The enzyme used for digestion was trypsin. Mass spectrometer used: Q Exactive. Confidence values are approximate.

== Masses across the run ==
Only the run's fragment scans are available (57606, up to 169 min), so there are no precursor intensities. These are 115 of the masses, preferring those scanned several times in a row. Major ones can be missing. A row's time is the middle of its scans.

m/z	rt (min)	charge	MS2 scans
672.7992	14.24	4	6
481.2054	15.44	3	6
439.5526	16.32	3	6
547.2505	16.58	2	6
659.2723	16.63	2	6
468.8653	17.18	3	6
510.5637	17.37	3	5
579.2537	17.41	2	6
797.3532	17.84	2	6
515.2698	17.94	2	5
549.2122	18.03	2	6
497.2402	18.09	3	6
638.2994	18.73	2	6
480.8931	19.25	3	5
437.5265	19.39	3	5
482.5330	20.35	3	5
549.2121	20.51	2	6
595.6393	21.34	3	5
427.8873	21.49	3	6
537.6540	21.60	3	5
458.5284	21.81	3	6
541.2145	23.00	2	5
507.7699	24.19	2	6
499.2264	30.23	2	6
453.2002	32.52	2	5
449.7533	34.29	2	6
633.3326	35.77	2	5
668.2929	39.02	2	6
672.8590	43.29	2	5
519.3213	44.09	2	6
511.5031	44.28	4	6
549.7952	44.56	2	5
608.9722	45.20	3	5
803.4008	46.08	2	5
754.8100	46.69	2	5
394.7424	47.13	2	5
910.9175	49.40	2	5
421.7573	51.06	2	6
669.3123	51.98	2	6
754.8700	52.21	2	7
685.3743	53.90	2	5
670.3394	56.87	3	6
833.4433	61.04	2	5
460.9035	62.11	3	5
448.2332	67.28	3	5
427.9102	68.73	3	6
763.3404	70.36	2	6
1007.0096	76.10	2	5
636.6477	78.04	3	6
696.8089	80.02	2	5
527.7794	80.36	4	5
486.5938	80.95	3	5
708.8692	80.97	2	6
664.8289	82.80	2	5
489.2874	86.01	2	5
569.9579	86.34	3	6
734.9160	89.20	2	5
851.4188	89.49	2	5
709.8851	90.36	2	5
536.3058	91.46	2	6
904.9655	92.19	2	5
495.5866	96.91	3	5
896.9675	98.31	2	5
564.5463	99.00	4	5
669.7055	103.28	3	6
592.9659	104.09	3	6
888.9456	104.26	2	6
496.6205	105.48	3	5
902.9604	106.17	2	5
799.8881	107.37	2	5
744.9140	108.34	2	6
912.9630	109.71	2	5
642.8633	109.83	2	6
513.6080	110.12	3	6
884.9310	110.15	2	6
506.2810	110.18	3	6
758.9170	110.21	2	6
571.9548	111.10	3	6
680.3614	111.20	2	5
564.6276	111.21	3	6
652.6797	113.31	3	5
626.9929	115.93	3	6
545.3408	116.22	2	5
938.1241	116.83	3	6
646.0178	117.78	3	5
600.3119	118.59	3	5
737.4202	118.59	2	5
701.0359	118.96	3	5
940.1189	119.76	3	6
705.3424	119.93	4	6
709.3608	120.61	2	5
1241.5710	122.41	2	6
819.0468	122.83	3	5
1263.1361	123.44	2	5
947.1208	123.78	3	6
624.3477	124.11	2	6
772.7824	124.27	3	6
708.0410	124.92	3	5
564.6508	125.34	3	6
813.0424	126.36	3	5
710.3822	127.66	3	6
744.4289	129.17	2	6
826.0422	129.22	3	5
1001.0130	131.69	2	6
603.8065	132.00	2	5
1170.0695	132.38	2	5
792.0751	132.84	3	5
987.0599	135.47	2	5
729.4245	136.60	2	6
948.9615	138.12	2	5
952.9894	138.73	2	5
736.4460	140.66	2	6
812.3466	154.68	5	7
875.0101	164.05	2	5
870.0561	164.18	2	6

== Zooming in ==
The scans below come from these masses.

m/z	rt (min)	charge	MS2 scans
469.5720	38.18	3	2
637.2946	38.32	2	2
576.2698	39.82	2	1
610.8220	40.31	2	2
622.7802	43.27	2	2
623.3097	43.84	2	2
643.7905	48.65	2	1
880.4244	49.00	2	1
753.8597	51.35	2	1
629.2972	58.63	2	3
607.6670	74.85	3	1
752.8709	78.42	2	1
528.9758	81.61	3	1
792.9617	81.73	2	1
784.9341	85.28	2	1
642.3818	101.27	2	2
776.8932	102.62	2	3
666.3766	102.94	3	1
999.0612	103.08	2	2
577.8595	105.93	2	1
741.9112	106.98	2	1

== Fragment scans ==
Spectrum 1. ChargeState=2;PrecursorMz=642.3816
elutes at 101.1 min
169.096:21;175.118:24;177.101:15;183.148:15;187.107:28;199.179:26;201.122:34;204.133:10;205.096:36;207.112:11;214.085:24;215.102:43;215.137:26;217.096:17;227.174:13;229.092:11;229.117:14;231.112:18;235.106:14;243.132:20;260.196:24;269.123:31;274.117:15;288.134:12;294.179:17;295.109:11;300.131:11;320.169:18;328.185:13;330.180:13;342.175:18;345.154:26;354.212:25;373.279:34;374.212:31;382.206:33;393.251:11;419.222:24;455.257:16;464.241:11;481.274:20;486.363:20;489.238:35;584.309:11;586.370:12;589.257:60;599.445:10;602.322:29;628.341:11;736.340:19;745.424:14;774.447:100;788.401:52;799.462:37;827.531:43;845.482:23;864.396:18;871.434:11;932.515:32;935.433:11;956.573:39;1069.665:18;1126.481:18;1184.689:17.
Peak labels: 260.20 [y2], 373.28 [y3], 486.36 [y4], 599.45 [y5], 827.53 [y7], 956.57 [y8], 1069.67 [y9], 1184.69 [y10], 215.10 [b2], 328.19 [b3], 187.11 [a2]
Candidate: VDLENNLLLIK - 99%

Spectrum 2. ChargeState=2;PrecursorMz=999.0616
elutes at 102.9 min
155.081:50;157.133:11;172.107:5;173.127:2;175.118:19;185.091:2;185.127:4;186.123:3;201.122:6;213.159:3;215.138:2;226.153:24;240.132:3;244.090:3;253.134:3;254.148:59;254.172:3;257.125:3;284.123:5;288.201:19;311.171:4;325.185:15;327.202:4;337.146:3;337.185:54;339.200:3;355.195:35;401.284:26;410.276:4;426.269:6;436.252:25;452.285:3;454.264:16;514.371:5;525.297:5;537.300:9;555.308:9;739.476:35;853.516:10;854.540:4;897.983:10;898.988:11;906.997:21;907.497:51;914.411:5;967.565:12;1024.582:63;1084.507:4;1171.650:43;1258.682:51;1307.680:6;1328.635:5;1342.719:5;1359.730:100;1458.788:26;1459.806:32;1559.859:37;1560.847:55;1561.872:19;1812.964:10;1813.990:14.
Peak labels: 175.12 [y1], 288.20 [y2], 401.28 [y3], 514.37 [y4], 739.48 [y6], 853.52 [y7], 967.57 [y8], 1024.58 [y9], 1171.65 [y10], 1258.68 [y11], 1359.73 [y12], 1458.79 [y13], 907.00 [y17²⁺], 185.13 [b2], 339.20 [b4], 897.98 [y17-H2O²⁺], 157.13 [a2], 155.08 [int. PG], 173.13 [int. VT-CO], 201.12 [int. VT], 254.15 [int. PGV], 355.20 [int. PGVT], 452.29 [int. PQII], 454.26 [int. PGVTV], 555.31 [int. PGVTVT]
Candidate: AIPGVTVTSFGNNPQIILR - 99%

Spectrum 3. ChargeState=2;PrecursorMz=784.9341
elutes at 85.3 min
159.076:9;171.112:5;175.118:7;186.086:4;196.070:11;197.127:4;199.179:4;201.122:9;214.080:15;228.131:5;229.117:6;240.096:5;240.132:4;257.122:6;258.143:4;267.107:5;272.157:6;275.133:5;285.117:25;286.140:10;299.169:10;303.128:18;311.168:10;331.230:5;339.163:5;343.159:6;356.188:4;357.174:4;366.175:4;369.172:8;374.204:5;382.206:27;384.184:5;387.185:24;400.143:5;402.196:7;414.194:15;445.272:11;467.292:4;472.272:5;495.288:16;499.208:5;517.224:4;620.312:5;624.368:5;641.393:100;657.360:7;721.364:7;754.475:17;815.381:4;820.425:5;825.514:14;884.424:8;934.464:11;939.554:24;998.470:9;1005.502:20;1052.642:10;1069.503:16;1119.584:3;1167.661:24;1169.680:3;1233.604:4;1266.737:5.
Peak labels: 331.23 [y3], 445.27 [y4], 641.39 [y6], 754.48 [y7], 825.51 [y8], 939.55 [y9], 1052.64 [y10], 1167.66 [y11], 1266.74 [y12], 303.13 [b4], 402.20 [b5], 517.22 [b6], 815.38 [b9], 624.37 [y6-NH3], 214.08 [b3-H2O], 285.12 [b4-H2O], 384.18 [b5-H2O], 499.21 [b6-H2O], 275.13 [a4], 171.11 [int. AV], 186.09 [int. NA], 197.13 [int. PV], 201.12 [int. DL-CO], 228.13 [int. LN], 229.12 [int. DL], 240.13 [int. SAV-H2O], 258.14 [int. SAV], 299.17 [int. LNA], 311.17 [int. PVN], 343.16 [int. DLN], 382.21 [int. PVNA], 414.19 [int. DLNA], 495.29 [int. PVNAI]
Candidate: GSSAVDLNAIPVNAIK - 99%
Apparently also in the isolation window: TGLDIANYTANIM[+15.9949]R (2+, m/z 784.89): 159.08 [b2], 175.12 [y1], 272.16 [b3], 387.19 [b4], 620.31 [y5], 721.36 [y6], 884.42 [y7], 998.47 [y8], 1069.50 [y9]

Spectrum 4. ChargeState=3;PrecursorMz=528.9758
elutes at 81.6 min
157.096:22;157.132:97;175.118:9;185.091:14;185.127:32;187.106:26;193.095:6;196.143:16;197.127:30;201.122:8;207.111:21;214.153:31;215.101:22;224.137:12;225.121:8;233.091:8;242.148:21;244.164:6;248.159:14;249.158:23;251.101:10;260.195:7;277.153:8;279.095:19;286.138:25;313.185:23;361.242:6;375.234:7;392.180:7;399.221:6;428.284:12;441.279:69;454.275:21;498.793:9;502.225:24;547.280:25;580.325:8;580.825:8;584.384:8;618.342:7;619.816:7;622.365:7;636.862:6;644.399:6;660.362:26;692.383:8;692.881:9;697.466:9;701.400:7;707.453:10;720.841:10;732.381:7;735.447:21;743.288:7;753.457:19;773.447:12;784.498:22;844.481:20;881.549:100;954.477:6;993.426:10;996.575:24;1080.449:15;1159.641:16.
Peak labels: 260.20 [y2], 428.28 [y4], 584.38 [y5], 697.47 [y6], 784.50 [y7], 881.55 [y8], 441.28 [y8²⁺], 996.58 [y9], 498.79 [y9²⁺], 1159.64 [y10], 580.33 [y10²⁺], 636.86 [y11²⁺], 185.13 [b2], 313.19 [b3], 692.38 [y12-NH3²⁺], 157.13 [a2], 157.10 [int. PS-CO], 185.09 [int. PS], 201.12 [int. SL], 214.15 [int. LQ-CO], 242.15 [int. LQ], 249.16 [int. LY-CO], 251.10 [int. YD-CO], 277.15 [int. LY], 279.10 [int. YD], 392.18 [int. LYD], 454.28 [int. PSLR], 622.37 [int. PSLRPA], 580.83 [y10²⁺ iso1], 692.88 [y12-NH3²⁺ iso1]
Candidate: ALQLYDPSLRPALK - 99%

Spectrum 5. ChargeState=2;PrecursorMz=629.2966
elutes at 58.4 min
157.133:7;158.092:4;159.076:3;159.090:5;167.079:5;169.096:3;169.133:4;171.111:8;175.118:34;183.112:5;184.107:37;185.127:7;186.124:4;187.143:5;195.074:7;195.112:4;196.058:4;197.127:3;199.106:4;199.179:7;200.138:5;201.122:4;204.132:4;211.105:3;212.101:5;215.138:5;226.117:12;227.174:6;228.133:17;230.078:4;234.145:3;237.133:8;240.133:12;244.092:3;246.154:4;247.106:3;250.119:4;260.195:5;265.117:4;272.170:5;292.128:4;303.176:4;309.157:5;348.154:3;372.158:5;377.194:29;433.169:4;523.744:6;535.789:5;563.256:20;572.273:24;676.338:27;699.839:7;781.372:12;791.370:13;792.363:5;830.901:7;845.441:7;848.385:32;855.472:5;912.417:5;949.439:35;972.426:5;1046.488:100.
Peak labels: 175.12 [y1], 246.15 [y2], 377.19 [y3], 563.26 [y5], 676.34 [y6], 791.37 [y7], 848.39 [y8], 949.44 [y9], 1046.49 [y10], 523.74 [y10²⁺], 572.27 [y11²⁺], 212.10 [b2], 309.16 [b3], 158.09 [y1-NH3], 195.07 [b2-NH3], 292.13 [b3-NH3], 184.11 [a2], 157.13 [int. LA-CO], 159.08 [int. TG], 171.11 [int. PT-CO], 185.13 [int. LA], 195.11 [int. PP], 199.11 [int. PT]
Candidate: NPPTGDLADMAR - 99%

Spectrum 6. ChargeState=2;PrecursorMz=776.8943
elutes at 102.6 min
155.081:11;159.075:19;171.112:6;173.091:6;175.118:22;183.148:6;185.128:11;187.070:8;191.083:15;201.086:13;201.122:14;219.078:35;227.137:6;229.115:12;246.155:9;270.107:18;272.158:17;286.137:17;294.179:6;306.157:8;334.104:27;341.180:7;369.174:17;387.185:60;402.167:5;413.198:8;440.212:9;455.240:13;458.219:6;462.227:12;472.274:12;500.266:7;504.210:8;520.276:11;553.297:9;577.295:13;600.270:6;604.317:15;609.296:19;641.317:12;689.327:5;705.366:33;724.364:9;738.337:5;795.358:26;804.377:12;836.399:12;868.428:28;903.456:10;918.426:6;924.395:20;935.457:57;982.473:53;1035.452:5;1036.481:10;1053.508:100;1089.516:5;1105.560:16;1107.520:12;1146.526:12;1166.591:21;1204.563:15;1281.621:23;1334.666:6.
Peak labels: 175.12 [y1], 306.16 [y2], 604.32 [y5], 705.37 [y6], 868.43 [y7], 982.47 [y8], 1053.51 [y9], 1166.59 [y10], 1281.62 [y11], 641.32 [y11²⁺], 159.08 [b2], 272.16 [b3], 387.19 [b4], 500.27 [b5], 1036.48 [y9-NH3], 369.17 [b4-H2O], 553.30 [b6-H2O], 472.27 [a5], 155.08 [int. TA-H2O], 171.11 [int. GL], 173.09 [int. TA], 185.13 [int. IA], 201.12 [int. LD-CO], 229.12 [int. LD], 286.14 [int. GLD]
Candidate: TGLDIANYTANIMR - 99%

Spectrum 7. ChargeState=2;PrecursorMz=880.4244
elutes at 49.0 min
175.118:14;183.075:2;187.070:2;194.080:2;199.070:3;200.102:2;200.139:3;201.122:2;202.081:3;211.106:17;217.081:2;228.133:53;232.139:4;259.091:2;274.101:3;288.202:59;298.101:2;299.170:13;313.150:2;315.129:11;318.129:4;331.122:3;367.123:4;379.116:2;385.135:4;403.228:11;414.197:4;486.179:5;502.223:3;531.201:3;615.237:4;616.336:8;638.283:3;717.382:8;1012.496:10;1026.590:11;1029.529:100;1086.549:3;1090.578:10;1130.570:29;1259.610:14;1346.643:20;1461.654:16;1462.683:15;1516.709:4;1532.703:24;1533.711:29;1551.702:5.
Peak labels: 175.12 [y1], 288.20 [y2], 403.23 [y3], 616.34 [y5], 717.38 [y6], 1029.53 [y9], 1130.57 [y10], 1259.61 [y11], 1346.64 [y12], 1461.65 [y13], 1532.70 [y14], 228.13 [b2], 299.17 [b3], 414.20 [b4], 1012.50 [y9-NH3], 211.11 [b2-NH3], 200.14 [a2], 187.07 [int. AD], 199.07 [int. SE-H2O], 200.10 [int. QA], 217.08 [int. SE], 274.10 [int. ADS], 313.15 [int. TPN], 315.13 [int. QAD], 318.13 [int. SET], 1533.71 [y14 iso1]
Candidate: VQADSETPNTTNVDLR - 99%

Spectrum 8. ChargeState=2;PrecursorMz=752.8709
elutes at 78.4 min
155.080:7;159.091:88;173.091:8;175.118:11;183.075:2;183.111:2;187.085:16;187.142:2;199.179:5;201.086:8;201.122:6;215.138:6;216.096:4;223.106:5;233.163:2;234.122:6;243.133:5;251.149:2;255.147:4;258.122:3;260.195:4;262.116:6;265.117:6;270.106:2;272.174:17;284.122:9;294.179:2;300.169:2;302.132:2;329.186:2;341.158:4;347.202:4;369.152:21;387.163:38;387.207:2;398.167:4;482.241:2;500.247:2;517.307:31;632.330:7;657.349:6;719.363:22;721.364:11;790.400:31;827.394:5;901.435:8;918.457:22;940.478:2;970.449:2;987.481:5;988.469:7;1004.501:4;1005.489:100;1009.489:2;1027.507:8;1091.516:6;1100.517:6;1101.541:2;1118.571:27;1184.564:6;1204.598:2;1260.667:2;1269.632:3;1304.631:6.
Peak labels: 175.12 [y1], 347.20 [y3], 517.31 [y5], 632.33 [y6], 719.36 [y7], 790.40 [y8], 918.46 [y9], 1005.49 [y10], 1118.57 [y11], 201.09 [b2], 387.16 [b3], 500.25 [b4], 901.44 [y9-NH3], 987.48 [y10-H2O], 988.47 [y10-NH3], 1101.54 [y11-NH3], 183.08 [b2-H2O], 369.15 [b3-H2O], 482.24 [b4-H2O], 173.09 [a2], 183.11 [int. IS-H2O], 187.14 [int. LT-CO], 201.12 [int. IS], 215.14 [int. LT], 216.10 [int. SQ], 258.12 [int. AW], 272.17 [int. WI-CO], 300.17 [int. WI], 159.09 [immonium W]
Candidate: EAWISQASDGLTAR - 99%

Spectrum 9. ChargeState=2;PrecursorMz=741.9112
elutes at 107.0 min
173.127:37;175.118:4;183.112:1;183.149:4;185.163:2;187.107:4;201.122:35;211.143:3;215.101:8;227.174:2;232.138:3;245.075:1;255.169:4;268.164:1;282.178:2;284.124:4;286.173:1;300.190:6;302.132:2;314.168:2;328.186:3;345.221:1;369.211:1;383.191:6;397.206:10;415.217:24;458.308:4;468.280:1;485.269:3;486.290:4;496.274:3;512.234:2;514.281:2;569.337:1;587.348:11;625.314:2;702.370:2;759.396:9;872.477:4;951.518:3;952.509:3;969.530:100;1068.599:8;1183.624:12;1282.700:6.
Peak labels: 175.12 [y1], 232.14 [y2], 345.22 [y3], 458.31 [y4], 587.35 [y5], 702.37 [y6], 759.40 [y7], 872.48 [y8], 969.53 [y9], 485.27 [y9²⁺], 1068.60 [y10], 1183.62 [y11], 1282.70 [y12], 201.12 [b2], 300.19 [b3], 415.22 [b4], 514.28 [b5], 569.34 [y5-H2O], 951.52 [y9-H2O], 952.51 [y9-NH3], 183.11 [b2-H2O], 282.18 [b3-H2O], 397.21 [b4-H2O], 496.27 [b5-H2O], 173.13 [a2], 486.29 [a5], 183.15 [int. PI-CO], 187.11 [int. VD-CO], 211.14 [int. PI], 215.10 [int. VD], 227.17 [int. LL], 245.08 [int. DE], 268.16 [int. PIG], 314.17 [int. VDV], 328.19 [int. IVD], 383.19 [int. PIGD], 512.23 [int. PIGDE], 625.31 [int. PIGDEL]
Candidate: SIVDVPIGDELLGR - 99%

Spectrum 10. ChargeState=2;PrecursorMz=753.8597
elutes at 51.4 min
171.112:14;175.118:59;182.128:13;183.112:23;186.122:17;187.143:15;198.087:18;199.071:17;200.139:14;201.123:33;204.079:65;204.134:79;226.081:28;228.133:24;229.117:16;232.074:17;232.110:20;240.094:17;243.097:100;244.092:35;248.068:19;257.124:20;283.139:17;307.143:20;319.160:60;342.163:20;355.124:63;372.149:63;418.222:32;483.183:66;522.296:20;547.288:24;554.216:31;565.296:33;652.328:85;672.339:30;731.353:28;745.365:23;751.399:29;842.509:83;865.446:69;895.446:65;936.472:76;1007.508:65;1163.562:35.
Peak labels: 204.13 [y2], 319.16 [y3], 418.22 [y4], 565.30 [y5], 652.33 [y6], 751.40 [y7], 865.45 [y8], 936.47 [y9], 1007.51 [y10], 244.09 [b2], 372.15 [b3], 186.12 [y2-H2O], 547.29 [y5-H2O], 226.08 [b2-H2O], 355.12 [b3-NH3], 483.18 [b4-NH3], 554.22 [b5-NH3], 257.12 [int. QQ]
Candidate: QDQQAANVSFVDGK - 99%

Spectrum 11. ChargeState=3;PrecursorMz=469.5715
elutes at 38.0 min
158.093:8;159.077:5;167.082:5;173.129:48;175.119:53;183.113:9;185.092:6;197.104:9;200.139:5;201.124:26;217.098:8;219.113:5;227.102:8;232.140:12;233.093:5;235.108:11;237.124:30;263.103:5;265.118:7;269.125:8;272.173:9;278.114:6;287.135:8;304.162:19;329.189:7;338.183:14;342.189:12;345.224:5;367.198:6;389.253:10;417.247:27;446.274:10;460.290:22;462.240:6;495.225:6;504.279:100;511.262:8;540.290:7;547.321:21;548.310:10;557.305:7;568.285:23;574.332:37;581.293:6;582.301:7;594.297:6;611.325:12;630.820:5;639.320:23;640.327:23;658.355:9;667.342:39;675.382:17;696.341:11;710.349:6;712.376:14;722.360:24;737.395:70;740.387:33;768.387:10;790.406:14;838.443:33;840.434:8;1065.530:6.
Peak labels: 175.12 [y1], 304.16 [y2], 417.25 [y3], 504.28 [y4], 667.34 [y5], 768.39 [y6], 1065.53 [y9], 342.19 [b4], 568.29 [b6], 639.32 [b7], 287.14 [y2-NH3], 630.82 [y11-H2O²⁺], 722.36 [b8-H2O], 158.09 [a3], 540.29 [a6], 611.33 [a7]
Candidate: GAGRPEATYSIER - 99%

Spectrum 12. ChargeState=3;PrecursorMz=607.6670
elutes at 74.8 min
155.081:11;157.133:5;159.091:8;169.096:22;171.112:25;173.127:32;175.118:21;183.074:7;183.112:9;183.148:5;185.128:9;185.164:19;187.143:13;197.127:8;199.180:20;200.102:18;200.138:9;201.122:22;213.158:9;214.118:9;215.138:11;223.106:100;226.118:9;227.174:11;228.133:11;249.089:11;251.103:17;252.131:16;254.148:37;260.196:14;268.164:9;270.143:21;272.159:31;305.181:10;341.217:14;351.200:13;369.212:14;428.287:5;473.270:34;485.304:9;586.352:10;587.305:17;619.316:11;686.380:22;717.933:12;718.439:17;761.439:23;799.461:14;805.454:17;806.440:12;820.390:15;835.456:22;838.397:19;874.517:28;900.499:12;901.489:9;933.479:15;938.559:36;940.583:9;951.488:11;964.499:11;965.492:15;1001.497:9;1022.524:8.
Peak labels: 305.18 [y3], 473.27 [y5], 587.31 [y6], 686.38 [y7], 799.46 [y8], 838.40 [b8], 951.49 [b9], 1022.52 [b10], 228.13 [y5-H2O²⁺], 183.07 [b2-H2O], 619.32 [b6-H2O], 820.39 [b8-H2O], 933.48 [b9-H2O]
Candidate: EASIHVSNIALVNPATGK - 90%

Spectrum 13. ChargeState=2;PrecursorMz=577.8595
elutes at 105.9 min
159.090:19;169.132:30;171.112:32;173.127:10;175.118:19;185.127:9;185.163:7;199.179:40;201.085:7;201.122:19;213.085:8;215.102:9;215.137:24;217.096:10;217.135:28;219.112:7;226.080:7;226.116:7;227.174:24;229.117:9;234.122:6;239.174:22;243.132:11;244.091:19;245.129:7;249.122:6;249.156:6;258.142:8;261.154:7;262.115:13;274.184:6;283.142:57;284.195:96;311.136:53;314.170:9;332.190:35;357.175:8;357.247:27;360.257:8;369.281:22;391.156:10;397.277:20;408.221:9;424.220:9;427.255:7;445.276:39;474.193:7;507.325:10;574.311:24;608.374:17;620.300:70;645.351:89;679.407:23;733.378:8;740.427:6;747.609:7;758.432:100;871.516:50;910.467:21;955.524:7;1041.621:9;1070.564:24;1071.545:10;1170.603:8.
Peak labels: 332.19 [y3], 445.28 [y4], 574.31 [y5], 645.35 [y6], 758.43 [y7], 871.52 [y8], 1041.62 [y10], 171.11 [b2], 284.20 [b3], 397.28 [b4], 258.14 [y2-NH3], 314.17 [y6-H2O²⁺], 740.43 [y7-H2O], 427.26 [y8-H2O²⁺], 369.28 [a4]
Candidate: LGLLLAELGQK - 99%

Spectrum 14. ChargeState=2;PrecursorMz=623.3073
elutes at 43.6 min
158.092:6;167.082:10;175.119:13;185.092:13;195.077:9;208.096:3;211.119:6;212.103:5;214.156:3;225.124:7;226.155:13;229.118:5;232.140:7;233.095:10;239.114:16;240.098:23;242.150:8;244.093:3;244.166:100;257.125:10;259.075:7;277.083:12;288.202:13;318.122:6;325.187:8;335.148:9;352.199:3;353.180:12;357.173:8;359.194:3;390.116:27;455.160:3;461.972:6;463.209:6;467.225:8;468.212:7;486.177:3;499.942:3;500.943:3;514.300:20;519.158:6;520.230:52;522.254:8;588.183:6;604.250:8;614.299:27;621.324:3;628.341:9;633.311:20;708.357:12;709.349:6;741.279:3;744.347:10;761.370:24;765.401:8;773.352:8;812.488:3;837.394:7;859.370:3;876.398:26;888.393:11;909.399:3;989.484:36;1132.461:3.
Peak labels: 175.12 [y1], 335.15 [y2], 463.21 [y3], 520.23 [y4], 633.31 [y5], 761.37 [y6], 876.40 [y7], 989.48 [y8], 257.13 [b2], 158.09 [y1-NH3], 318.12 [y2-NH3], 744.35 [y6-NH3], 859.37 [y7-NH3], 239.11 [b2-H2O], 240.10 [b2-NH3], 352.20 [b3-H2O], 353.18 [b3-NH3], 467.23 [b4-H2O], 468.21 [b4-NH3], 709.35 [b6-NH3], 614.30 [precursor-H2O²⁺], 214.16 [int. QL-CO], 229.12 [int. LD], 242.15 [int. QL], 244.09 [int. DQ]
Candidate: QQLDQLGQC[+57.0215]R - 90%

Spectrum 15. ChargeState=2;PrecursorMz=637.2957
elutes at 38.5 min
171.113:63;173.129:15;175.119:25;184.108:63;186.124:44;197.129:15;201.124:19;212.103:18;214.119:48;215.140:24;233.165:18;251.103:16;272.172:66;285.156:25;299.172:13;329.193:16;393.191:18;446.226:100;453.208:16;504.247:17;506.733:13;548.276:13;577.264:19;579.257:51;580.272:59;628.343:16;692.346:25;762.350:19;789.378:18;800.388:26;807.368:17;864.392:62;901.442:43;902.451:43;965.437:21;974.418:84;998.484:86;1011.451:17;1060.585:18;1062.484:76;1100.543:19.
Compared with scan 5, the neutral mass is about 16.00 Da heavier. The peaks in common include that scan's b2 and y1. Moved by the same mass: that scan's y3 to 393.19, y5 to 579.26, y6 to 692.35, y7 to 807.37, y8 to 864.39.
Peak labels: 175.12 [y1], 393.19 [y3], 579.26 [y5], 692.35 [y6], 807.37 [y7], 864.39 [y8], 965.44 [y9], 1062.48 [y10], 580.27 [y11²⁺], 212.10 [b2], 329.19 [y3-CH4SO], 628.34 [y6-CH4SO], 800.39 [y8-CH4SO], 901.44 [y9-CH4SO], 548.28 [y11-CH4SO²⁺], 184.11 [a2], 902.45 [y9-CH4SO iso1]
Candidate: NPPTGDLADM[+15.9949]AR - 99%

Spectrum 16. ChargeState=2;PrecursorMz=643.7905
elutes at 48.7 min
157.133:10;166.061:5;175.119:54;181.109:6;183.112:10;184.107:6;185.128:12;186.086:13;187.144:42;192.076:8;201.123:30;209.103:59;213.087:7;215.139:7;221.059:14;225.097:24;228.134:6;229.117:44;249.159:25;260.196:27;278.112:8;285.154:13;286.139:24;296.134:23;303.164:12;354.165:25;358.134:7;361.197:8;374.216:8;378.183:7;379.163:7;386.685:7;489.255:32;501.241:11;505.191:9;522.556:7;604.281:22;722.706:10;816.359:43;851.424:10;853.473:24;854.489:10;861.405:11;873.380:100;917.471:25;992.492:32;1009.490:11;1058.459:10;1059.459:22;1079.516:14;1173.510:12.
Peak labels: 175.12 [y1], 361.20 [y2], 489.26 [y4], 604.28 [y5], 816.36 [y7], 873.38 [y8], 1058.46 [y10], 229.12 [b2], 286.14 [b3], 201.12 [a2], 358.13 [int. DGQG]
Candidate: LDGQGPDDGAWR - 99%

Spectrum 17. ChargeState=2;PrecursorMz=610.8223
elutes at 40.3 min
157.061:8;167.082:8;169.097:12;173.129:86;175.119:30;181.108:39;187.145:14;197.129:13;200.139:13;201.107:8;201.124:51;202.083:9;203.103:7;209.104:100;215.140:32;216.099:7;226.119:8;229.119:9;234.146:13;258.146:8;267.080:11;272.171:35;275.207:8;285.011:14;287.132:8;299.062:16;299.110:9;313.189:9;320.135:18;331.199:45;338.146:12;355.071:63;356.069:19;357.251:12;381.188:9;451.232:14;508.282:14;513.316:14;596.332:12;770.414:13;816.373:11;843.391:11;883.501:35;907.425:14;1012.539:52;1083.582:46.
Peak labels: 175.12 [y1], 272.17 [y2], 513.32 [y5], 770.41 [y7], 883.50 [y8], 1012.54 [y9], 1083.58 [y10], 209.10 [b2], 338.15 [b3], 451.23 [b4], 320.14 [b3-H2O], 181.11 [a2]
Candidate: HAELQEGAIPR - 99%

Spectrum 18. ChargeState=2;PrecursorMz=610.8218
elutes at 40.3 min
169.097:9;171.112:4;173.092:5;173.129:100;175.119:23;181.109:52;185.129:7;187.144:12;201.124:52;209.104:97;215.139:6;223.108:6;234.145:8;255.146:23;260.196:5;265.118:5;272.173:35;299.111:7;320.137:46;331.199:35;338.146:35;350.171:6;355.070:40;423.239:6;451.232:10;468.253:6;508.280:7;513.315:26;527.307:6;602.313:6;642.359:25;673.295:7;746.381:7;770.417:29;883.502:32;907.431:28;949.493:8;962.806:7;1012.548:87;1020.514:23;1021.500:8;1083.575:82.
Same precursor as scan 17 and at about the same time. The peaks in common include that scan's b4, y1, y2, y5, y7, y8, y9 and y10.
Peak labels: 175.12 [y1], 272.17 [y2], 513.32 [y5], 642.36 [y6], 770.42 [y7], 883.50 [y8], 1012.55 [y9], 1083.58 [y10], 209.10 [b2], 338.15 [b3], 451.23 [b4], 255.15 [y2-NH3], 320.14 [b3-H2O], 181.11 [a2], 423.24 [a4], 602.31 [precursor-NH3²⁺], 185.13 [int. AI]
Candidate: HAELQEGAIPR - 99%

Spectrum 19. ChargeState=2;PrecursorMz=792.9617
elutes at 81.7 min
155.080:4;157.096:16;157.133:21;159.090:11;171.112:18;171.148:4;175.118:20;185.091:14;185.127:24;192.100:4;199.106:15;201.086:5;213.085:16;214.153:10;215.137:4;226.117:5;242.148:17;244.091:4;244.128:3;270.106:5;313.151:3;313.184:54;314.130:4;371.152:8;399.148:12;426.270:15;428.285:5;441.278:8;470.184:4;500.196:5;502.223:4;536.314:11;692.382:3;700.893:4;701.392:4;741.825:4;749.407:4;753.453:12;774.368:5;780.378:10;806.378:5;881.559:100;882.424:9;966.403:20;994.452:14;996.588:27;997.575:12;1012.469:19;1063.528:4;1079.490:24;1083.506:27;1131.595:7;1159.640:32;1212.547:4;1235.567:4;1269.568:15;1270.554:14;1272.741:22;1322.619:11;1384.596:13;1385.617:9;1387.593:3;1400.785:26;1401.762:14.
The same neutral mass as scan 4, at another charge and at about the same time. Recurring here: that scan's b2, b3, y4, y8, y8²⁺, y9 and y10.
Peak labels: 428.29 [y4], 881.56 [y8], 441.28 [y8²⁺], 996.59 [y9], 1159.64 [y10], 1272.74 [y11], 1400.79 [y12], 700.89 [y12²⁺], 185.13 [b2], 313.18 [b3], 426.27 [b4], 692.38 [y12-NH3²⁺], 157.13 [a2], 157.10 [int. PS-CO], 185.09 [int. PS], 213.09 [int. DP], 214.15 [int. LQ-CO], 242.15 [int. LQ], 701.39 [y12²⁺ iso1]
Candidate: ALQLYDPSLRPALK - 90%

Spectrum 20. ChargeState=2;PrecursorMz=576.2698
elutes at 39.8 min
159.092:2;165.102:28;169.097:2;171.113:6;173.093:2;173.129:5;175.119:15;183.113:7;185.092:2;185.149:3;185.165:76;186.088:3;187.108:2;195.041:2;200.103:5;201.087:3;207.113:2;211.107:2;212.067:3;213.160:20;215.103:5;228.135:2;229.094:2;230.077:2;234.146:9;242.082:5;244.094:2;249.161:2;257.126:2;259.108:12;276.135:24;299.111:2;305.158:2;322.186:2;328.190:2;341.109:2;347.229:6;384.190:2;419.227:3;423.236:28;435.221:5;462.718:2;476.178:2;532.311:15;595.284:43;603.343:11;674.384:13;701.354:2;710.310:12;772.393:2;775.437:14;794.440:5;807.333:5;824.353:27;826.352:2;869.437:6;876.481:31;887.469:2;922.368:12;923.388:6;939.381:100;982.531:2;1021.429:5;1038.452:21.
Peak labels: 175.12 [y1], 322.19 [y2], 423.24 [y3], 595.28 [y5], 710.31 [y6], 824.35 [y7], 939.38 [y8], 1038.45 [y9], 213.16 [b2], 328.19 [b3], 305.16 [y2-NH3], 807.33 [y7-NH3], 1021.43 [y9-NH3], 185.17 [a2], 187.11 [int. VD-CO], 215.10 [int. VD], 230.08 [int. DN]
Candidate: IVDNDGDTFR - 99%

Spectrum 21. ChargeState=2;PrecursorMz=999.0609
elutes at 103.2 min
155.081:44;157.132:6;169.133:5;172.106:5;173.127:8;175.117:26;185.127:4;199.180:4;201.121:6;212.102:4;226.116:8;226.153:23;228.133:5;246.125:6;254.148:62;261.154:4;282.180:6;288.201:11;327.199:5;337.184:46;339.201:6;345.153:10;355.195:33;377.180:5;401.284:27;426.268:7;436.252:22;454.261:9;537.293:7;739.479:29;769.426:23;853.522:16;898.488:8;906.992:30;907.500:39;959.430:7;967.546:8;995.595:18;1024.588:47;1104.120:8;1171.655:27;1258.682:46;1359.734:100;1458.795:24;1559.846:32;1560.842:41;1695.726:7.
The same precursor as scan 2 and at about the same time. Shared peaks include scan 2's y6, y7, y9, y10, y11, y12, y13 and y17²⁺.
Peak labels: 175.12 [y1], 288.20 [y2], 401.28 [y3], 739.48 [y6], 853.52 [y7], 1024.59 [y9], 1171.66 [y10], 1258.68 [y11], 1359.73 [y12], 1458.80 [y13], 1559.85 [y14], 906.99 [y17²⁺], 185.13 [b2], 282.18 [b3], 339.20 [b4], 898.49 [y17-NH3²⁺], 157.13 [a2], 155.08 [int. PG], 173.13 [int. VT-CO], 201.12 [int. VT], 212.10 [int. NP], 226.12 [int. PQ], 254.15 [int. PGV], 355.20 [int. PGVT], 454.26 [int. PGVTV], 907.50 [y17²⁺ iso1], 1560.84 [y14 iso1]
Candidate: AIPGVTVTSFGNNPQIILR - 99%

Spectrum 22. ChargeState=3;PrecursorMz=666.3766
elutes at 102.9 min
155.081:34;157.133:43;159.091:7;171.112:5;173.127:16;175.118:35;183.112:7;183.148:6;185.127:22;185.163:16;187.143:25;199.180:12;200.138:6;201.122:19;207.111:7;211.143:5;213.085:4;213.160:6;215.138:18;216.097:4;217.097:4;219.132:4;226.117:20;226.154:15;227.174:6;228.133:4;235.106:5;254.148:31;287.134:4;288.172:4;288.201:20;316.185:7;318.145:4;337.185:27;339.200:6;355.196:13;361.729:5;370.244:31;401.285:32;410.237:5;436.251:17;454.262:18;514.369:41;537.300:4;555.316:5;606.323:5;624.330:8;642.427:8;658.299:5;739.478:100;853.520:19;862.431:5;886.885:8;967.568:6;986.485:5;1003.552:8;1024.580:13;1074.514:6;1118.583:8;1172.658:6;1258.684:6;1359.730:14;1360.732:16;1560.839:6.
The same neutral mass as scan 2, in a different charge state and at about the same time. Recurring here: scan 2's y3, y4, y6, y7, y8, y9, y11 and y12.
Peak labels: 175.12 [y1], 288.20 [y2], 401.29 [y3], 514.37 [y4], 642.43 [y5], 739.48 [y6], 370.24 [y6²⁺], 853.52 [y7], 967.57 [y8], 1024.58 [y9], 1258.68 [y11], 1359.73 [y12], 185.13 [b2], 339.20 [b4], 361.73 [y6-NH3²⁺], 157.13 [a2], 155.08 [int. PG], 173.13 [int. VT-CO], 183.11 [int. VT-H2O], 183.15 [int. IP-CO], 199.18 [int. II-CO], 201.12 [int. VT], 207.11 [int. SF-CO], 211.14 [int. IP], 217.10 [int. SF-H2O], 226.12 [int. PQ], 227.17 [int. II], 235.11 [int. SF], 254.15 [int. PGV], 355.20 [int. PGVT], 454.26 [int. PGVTV], 1360.73 [y12 iso1]
Candidate: AIPGVTVTSFGNNPQIILR - 99%

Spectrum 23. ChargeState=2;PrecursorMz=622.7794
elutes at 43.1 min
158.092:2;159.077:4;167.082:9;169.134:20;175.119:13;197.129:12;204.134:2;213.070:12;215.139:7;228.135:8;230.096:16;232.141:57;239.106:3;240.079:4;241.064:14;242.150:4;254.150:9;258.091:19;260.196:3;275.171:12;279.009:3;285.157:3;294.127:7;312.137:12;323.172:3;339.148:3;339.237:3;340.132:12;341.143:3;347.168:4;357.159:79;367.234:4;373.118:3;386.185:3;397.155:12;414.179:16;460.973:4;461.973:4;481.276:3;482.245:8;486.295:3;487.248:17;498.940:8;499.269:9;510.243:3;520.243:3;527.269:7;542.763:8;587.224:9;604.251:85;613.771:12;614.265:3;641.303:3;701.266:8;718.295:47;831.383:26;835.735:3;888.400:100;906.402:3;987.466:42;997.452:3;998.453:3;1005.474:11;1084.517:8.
Peak labels: 175.12 [y1], 232.14 [y2], 347.17 [y3], 604.25 [y5], 718.30 [y6], 831.38 [y7], 888.40 [y8], 987.47 [y9], 1084.52 [y10], 542.76 [y10²⁺], 258.09 [b2], 357.16 [b3], 414.18 [b4], 527.27 [b5], 641.30 [b6], 158.09 [y1-NH3], 587.22 [y5-NH3], 701.27 [y6-NH3], 240.08 [b2-H2O], 339.15 [b3-H2O], 230.10 [a2], 386.19 [a4], 499.27 [a5], 613.77 [precursor-H2O²⁺], 614.27 [precursor-NH3²⁺], 169.13 [int. PV-CO], 197.13 [int. PV], 228.14 [int. LN], 254.15 [int. PVG], 285.16 [int. GLN], 367.23 [int. PVGL], 373.12 [int. PC[+57.0215]D], 481.28 [int. PVGLN]
Candidate: C[+57.0215]PVGLNPC[+57.0215]DGR - 99%

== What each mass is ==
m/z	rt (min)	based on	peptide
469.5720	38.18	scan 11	GAGRPEATYSIER
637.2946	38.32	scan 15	NPPTGDLADM[+15.9949]AR
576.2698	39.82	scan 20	IVDNDGDTFR
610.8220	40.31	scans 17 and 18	HAELQEGAIPR
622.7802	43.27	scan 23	C[+57.0215]PVGLNPC[+57.0215]DGR
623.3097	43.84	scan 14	QQLDQLGQC[+57.0215]R
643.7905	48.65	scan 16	LDGQGPDDGAWR
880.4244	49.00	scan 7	VQADSETPNTTNVDLR
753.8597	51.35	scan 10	QDQQAANVSFVDGK
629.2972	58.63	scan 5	NPPTGDLADMAR
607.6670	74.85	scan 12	EASIHVSNIALVNPATGK
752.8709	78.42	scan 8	EAWISQASDGLTAR
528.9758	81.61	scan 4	ALQLYDPSLRPALK
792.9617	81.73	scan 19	ALQLYDPSLRPALK
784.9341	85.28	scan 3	GSSAVDLNAIPVNAIK
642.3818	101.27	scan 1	VDLENNLLLIK
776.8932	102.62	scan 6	TGLDIANYTANIMR
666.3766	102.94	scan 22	AIPGVTVTSFGNNPQIILR
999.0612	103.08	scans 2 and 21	AIPGVTVTSFGNNPQIILR
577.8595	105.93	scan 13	LGLLLAELGQK
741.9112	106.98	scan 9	SIVDVPIGDELLGR